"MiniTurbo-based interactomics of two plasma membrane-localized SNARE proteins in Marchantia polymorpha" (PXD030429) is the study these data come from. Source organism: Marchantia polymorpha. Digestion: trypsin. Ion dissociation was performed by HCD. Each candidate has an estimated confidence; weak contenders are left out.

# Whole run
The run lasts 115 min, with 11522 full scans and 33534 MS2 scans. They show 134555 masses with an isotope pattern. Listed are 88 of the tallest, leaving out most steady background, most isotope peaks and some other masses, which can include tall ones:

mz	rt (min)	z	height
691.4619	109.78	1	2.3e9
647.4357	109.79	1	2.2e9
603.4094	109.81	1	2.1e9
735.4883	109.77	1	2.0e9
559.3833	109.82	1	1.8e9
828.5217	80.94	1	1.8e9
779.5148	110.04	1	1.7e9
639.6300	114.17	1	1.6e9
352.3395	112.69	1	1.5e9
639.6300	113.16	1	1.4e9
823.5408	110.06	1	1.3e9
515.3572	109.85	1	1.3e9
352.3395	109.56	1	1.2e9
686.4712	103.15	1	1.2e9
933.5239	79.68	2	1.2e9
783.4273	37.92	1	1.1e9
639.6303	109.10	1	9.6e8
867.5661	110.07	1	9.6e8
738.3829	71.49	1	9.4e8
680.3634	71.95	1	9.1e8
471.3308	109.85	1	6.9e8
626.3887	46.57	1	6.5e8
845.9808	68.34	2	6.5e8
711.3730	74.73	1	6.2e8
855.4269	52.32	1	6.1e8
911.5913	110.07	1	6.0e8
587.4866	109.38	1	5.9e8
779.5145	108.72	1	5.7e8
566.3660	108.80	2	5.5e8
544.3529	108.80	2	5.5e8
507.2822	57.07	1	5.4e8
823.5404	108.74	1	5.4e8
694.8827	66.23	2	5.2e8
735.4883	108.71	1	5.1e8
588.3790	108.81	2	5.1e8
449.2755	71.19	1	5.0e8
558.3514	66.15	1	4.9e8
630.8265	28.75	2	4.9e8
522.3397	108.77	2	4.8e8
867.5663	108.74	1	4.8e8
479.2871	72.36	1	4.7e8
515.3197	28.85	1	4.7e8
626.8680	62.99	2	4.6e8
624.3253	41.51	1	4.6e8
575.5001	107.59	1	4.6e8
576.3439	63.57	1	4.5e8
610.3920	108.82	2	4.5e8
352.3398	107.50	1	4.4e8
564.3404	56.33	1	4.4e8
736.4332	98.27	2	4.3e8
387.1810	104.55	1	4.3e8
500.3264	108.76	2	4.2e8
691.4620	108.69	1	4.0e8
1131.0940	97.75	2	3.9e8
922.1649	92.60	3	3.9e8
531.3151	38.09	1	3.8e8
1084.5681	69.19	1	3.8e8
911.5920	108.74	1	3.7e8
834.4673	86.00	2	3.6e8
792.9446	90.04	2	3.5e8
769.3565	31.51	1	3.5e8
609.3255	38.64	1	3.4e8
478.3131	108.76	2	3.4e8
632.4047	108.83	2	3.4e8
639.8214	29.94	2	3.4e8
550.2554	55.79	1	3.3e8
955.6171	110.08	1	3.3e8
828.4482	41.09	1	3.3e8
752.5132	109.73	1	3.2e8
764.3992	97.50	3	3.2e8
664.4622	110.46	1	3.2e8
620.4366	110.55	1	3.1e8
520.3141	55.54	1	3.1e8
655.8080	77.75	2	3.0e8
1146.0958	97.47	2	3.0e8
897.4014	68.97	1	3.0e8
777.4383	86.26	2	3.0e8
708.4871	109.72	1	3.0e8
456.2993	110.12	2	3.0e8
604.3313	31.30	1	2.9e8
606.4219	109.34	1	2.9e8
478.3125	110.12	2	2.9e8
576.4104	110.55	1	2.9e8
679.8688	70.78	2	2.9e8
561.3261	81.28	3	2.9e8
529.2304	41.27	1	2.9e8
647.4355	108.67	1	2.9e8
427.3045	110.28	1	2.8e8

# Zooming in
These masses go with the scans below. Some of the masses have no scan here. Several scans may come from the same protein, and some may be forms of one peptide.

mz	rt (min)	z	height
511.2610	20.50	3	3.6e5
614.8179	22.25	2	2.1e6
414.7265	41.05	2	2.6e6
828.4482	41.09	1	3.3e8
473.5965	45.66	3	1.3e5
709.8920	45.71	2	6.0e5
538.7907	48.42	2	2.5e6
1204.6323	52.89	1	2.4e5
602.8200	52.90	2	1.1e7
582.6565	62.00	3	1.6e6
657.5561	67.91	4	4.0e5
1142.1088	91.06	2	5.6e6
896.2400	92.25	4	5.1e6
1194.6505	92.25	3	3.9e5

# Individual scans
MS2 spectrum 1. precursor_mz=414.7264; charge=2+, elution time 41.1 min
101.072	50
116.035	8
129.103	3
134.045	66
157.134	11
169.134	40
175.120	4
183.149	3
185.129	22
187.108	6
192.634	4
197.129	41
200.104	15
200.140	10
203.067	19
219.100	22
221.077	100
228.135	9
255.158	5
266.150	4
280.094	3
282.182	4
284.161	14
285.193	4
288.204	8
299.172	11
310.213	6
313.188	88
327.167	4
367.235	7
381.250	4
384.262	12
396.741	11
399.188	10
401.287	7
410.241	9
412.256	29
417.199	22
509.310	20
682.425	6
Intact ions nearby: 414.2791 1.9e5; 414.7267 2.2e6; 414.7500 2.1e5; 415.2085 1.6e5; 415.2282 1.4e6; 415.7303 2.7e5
Matched peaks:
134.045	y1 +D
221.077	y2 +S
417.199	y4 +PV
185.129	b2 +IA
313.188	b3 +Q
412.256	b4 +V
509.310	b5 +P
116.035	y1-H2O
203.067	y2-H2O
399.188	y4-H2O
157.134	a2
285.193	a3
384.262	a4
169.134	int. VP-CO
187.108	int. VS
197.129	int. VP
200.104	int. AQ
200.140	int. QV-CO
228.135	int. QV
266.150	int. PVS-H2O
284.161	int. PVS
299.172	int. AQV
101.072	immonium Q
Matches:
1) IAQVPVSD (almost certain)

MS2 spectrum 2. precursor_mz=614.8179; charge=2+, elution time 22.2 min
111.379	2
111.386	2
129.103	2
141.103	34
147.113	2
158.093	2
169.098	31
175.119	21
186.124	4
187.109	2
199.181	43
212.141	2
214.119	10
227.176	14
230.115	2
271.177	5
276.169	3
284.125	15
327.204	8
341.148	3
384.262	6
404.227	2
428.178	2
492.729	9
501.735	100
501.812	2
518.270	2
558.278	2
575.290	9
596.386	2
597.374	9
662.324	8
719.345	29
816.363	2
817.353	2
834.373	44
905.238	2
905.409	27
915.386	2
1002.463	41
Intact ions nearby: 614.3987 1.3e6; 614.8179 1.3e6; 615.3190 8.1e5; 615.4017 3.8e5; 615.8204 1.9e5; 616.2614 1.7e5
Matched peaks:
175.119	y1 +R
276.169	y2 +T
404.227	y3 +Q
518.270	y4 +N
575.290	y5 +G
662.324	y6 +S
719.345	y7 +G
834.373	y8 +D
905.409	y9 +A
1002.463	y10 +P
501.735	y10 2+
558.278	y11 2+ +I
227.176	b2 +II
158.093	y1-NH3
816.363	y8-H2O
817.353	y8-NH3
492.729	y10-H2O 2+
199.181	a2
141.103	int. PA-CO
169.098	int. PA
230.115	int. QT
284.125	int. PAD
341.148	int. PADG
428.178	int. PADGS
Matches:
1) IIPADGSGNQTR (almost certain)

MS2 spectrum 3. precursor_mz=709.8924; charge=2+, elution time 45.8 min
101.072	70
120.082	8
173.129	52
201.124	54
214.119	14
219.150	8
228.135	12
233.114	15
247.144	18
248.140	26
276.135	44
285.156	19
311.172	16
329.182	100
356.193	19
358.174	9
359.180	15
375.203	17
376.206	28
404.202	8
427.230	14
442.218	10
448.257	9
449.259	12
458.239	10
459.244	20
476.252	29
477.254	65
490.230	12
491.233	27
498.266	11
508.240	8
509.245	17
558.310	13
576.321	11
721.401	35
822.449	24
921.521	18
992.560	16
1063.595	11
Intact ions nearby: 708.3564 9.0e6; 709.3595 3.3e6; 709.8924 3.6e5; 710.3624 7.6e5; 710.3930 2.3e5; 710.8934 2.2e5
Matched peaks:
721.401	y7
822.449	y8 +T
921.521	y9 +V
992.560	y10 +A
1063.595	y11 +A
214.119	b3 +AAA
285.156	b4 +A
356.193	b5 +A
427.230	b6 +A
498.266	b7 +A
Matches:
1) AAAAAAAVTPPGPPTR (highly likely)

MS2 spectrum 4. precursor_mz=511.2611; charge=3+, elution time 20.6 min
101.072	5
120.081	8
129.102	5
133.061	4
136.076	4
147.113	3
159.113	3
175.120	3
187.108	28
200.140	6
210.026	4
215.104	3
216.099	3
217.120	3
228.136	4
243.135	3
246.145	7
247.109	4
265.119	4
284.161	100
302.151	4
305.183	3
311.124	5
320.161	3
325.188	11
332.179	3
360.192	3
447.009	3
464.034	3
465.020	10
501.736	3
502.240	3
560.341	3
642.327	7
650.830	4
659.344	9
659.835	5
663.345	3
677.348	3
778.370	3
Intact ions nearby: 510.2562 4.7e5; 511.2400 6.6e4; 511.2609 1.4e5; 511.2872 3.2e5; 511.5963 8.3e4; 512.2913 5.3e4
Matched peaks:
147.113	y1 +K
305.183	y3 +GT
677.348	y6 +DEK
659.344	y12 2+
215.104	b2 +DV
642.327	b6
129.102	y1-H2O
650.830	y12-NH3 2+
187.108	a2
Matches:
1) DVGRVDVNDEKGTK (highly likely)

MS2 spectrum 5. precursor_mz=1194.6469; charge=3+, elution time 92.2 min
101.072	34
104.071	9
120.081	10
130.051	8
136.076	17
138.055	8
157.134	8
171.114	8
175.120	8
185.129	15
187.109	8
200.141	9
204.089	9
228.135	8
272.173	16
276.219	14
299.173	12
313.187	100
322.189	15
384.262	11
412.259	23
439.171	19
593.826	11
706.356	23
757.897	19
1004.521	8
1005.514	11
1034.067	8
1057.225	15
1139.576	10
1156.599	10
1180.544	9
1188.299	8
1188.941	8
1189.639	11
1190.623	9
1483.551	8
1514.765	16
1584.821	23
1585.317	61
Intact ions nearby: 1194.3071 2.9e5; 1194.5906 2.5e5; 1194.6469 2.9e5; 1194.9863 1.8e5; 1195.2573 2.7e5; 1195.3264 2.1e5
Matched peaks:
175.120	y1 +R
322.189	y2 +F
706.356	y6
1004.521	y9 +GQI
1189.639	y11 +GK
185.129	b2 +IA
313.187	b3 +Q
412.259	b4 +V
1034.067	b20 2+
157.134	a2
384.262	a4
171.114	int. LG
187.109	int. VS
200.141	int. QV-CO
228.135	int. QV
299.173	int. AQV
101.072	immonium Q
120.081	immonium F
136.076	immonium Y
Matches:
1) IAQVPVSDAYLGRVVN[Deamidated]ALAQPIDGKGQIPASEFR selected as M+1 (about even)
2) IAQVPVSDAYLGRVVNALAQ[Deamidated]PIDGKGQIPASEFR selected as M+1 (less likely)
3) IAQVPVSDAYLGRVVNALAQPIDGKGQIPASEFR selected as M+2 (less likely)
Either deamidation, or the instrument picked a heavier isotope.

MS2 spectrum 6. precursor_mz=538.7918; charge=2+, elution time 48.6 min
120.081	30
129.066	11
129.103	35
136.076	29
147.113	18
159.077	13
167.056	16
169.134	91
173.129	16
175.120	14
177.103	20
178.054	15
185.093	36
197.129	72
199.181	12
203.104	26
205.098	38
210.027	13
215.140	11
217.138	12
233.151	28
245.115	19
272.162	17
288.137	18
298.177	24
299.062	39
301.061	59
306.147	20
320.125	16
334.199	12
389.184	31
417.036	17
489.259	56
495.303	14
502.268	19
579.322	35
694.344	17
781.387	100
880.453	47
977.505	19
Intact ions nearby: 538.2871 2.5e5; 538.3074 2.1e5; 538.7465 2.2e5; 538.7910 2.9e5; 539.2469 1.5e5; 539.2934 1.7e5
Matched peaks:
175.120	y1 +R
579.322	y5
694.344	y6 +D
781.387	y7 +S
880.453	y8 +V
977.505	y9 +P
489.259	y9 2+
197.129	b2 +VP
169.134	a2
136.076	immonium Y
Matches:
1) VPVSDAYLGR (almost certain)

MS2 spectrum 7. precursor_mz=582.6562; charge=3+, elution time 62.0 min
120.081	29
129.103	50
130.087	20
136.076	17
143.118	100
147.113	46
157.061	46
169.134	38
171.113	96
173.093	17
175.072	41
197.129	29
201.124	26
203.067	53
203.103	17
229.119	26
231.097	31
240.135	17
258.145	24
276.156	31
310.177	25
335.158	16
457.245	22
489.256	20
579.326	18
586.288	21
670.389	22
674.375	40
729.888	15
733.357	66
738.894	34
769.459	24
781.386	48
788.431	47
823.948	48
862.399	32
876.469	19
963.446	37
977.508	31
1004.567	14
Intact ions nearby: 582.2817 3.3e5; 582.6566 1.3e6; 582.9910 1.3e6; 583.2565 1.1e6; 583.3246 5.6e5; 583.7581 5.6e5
Compared with scan 6, the neutral mass is about 669.38 Da heavier. Recurring here: that scan's y5, y7, y9 and y9 2+.
Matched peaks:
579.326	y5
781.386	y7 +SD
977.508	y9 +PV
489.256	y9 2+
173.093	b2 +AT
670.389	b7
769.459	b8 +V
136.076	immonium Y
Matches:
1) ATGKIAQVPVSDAYLGR (highly likely)
Probable second peptide in the scan: SDTEFEFYK/2 at m/z 583.26, with y1 147.113, b2 203.067, y2 310.177, y3 457.245, y4 586.288, y5 733.357, y6 862.399, y7 963.446

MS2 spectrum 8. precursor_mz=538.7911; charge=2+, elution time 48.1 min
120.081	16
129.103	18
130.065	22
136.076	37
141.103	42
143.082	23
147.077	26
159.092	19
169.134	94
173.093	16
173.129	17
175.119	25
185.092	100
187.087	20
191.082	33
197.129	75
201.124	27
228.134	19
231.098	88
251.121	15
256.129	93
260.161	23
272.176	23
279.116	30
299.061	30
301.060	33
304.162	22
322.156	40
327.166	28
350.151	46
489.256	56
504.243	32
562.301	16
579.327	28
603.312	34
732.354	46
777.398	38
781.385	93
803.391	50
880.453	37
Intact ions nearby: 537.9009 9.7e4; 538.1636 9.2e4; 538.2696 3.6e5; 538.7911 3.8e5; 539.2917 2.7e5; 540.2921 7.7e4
The same precursor as scan 6. Shared peaks include that scan's b2, y1, y5, y7, y8 and y9 2+.
Matched peaks:
175.119	y1 +R
579.327	y5
781.385	y7 +SD
880.453	y8 +V
489.256	y9 2+ +P
197.129	b2 +VP
732.354	b7
562.301	y5-NH3
169.134	a2
136.076	immonium Y
Matches:
1) VPVSDAYLGR (almost certain)

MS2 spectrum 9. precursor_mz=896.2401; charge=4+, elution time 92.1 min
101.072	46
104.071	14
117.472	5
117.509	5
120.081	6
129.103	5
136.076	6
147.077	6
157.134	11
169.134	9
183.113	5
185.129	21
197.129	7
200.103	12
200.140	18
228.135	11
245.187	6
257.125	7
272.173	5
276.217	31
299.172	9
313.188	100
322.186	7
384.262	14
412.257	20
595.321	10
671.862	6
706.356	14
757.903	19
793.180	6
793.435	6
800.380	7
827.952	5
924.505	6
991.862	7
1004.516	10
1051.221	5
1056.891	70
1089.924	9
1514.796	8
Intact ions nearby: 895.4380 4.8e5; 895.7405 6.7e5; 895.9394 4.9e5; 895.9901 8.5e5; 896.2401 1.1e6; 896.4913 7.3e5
Matched peaks:
322.186	y2 +FR
706.356	y6
1004.516	y9 +GQI
595.321	y11 2+ +GK
1514.796	y14 +PID
757.903	y14 2+
1056.891	y30 3+
1089.924	y31 3+ +V
185.129	b2 +IA
313.188	b3 +Q
412.257	b4 +V
157.134	a2
384.262	a4
169.134	int. VP-CO
197.129	int. VP
200.103	int. AQ
200.140	int. QV-CO
228.135	int. QV
299.172	int. AQV
101.072	immonium Q
120.081	immonium F
136.076	immonium Y
Matches:
1) IAQVPVSDAYLGRVVNALAQPIDGKGQIPASEFR selected as M+2 (about even)

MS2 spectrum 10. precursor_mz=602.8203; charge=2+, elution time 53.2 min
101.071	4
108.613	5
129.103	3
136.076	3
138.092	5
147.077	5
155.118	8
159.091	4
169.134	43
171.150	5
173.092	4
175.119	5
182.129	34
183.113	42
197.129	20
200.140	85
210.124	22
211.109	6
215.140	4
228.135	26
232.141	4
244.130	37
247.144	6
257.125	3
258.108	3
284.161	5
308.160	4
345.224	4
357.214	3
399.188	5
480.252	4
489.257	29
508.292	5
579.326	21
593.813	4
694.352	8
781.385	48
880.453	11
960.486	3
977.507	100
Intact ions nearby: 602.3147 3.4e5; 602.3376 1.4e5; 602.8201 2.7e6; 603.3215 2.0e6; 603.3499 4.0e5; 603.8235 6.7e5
Against scan 6, this peptide measures about 128.06 Da heavier. Shared peaks include scan 6's y1, y5, y6, y7, y8, y9 and y9 2+.
Matched peaks:
175.119	y1 +R
232.141	y2 +G
345.224	y3 +L
508.292	y4 +Y
579.326	y5 +A
694.352	y6 +D
781.385	y7 +S
880.453	y8 +V
977.507	y9 +P
489.257	y9 2+
228.135	b2 +QV
960.486	y9-NH3
480.252	y9-H2O 2+
210.124	b2-H2O
211.109	b2-NH3
308.160	b3-NH3
101.071	a1
200.140	a2
593.813	precursor-H2O 2+
169.134	int. VP-CO
197.129	int. VP
284.161	int. PVS
399.188	int. PVSD
136.076	immonium Y
Matches:
1) QVPVSDAYLGR (almost certain)

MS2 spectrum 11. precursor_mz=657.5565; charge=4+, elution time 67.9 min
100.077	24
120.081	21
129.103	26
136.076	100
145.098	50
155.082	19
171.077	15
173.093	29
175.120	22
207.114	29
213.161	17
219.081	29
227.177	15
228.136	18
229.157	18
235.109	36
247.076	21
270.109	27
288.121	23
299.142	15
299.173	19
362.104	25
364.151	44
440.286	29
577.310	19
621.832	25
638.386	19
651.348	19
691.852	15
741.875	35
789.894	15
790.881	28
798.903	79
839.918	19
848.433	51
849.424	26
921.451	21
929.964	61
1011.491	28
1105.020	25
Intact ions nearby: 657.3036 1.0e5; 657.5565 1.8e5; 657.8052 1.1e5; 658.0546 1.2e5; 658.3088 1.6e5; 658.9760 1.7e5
Matched peaks:
175.120	y1 +R
577.310	y9 2+
741.875	y12 2+ +TNN
798.903	y13 2+ +N
848.433	y14 2+ +V
929.964	y15 2+ +Y
1011.491	y16 2+ +Y
173.093	b2 +AT
288.121	b3 +D
789.894	y13-H2O 2+
839.918	y14-NH3 2+
921.451	y15-NH3 2+
155.082	b2-H2O
270.109	b3-H2O
145.098	a2
207.114	int. AY-CO
219.081	int. DM-CO
235.109	int. AY
247.076	int. DM
362.104	int. DMD
136.076	immonium Y
Matches:
1) ATDMDAYYVNTNNSLHNELRER selected as M+1 (highly likely)

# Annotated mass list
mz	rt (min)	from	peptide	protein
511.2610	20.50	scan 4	DVGRVDVNDEKGTK	DUF7725 domain-containing protein (A0A176VQF2)
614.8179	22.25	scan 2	IIPADGSGNQTR	DUF7725 domain-containing protein (A0A176VQF2)
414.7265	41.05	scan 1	IAQVPVSD	a variant or close relative of atpA
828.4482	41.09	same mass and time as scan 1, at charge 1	IAQVPVSD	a variant or close relative of atpA
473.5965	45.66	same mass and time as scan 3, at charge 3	AAAAAAAVTPPGPPTR	DUF7725 domain-containing protein (A0A176VQF2)
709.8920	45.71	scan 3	AAAAAAAVTPPGPPTR	DUF7725 domain-containing protein (A0A176VQF2)
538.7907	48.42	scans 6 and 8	VPVSDAYLGR	a variant or close relative of atpA
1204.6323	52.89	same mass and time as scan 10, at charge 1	QVPVSDAYLGR	a variant or close relative of atpA
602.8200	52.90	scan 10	QVPVSDAYLGR	a variant or close relative of atpA
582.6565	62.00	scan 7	ATGKIAQVPVSDAYLGR	a variant or close relative of atpA
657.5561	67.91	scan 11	ATDMDAYYVNTNNSLHNELRER selected as M+1	DUF7725 domain-containing protein (A0A176VQF2)
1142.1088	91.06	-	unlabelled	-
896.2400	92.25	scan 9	IAQVPVSDAYLGRVVNALAQPIDGKGQIPASEFR selected as M+2 (uncertain)	a variant or close relative of atpA, if the peptide is right
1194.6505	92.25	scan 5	IAQVPVSDAYLGRVVN[Deamidated]ALAQPIDGKGQIPASEFR selected as M+1 (uncertain)	a variant or close relative of atpA

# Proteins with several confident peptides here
- Scans 1, 5, 6, 7, 8 and 10: 5 peptides of ATP synthase subunit alpha, chloroplastic (atpA, P06283) or of its close relatives. Scan 9 may belong here too.
- Scans 2, 3, 4 and 11: 4 peptides of DUF7725 domain-containing protein (AXG93_3986s1230, A0A176VQF2). These scans cover residues 37-48, 334-355, 420-433 and 929-944 of its 1084 residues.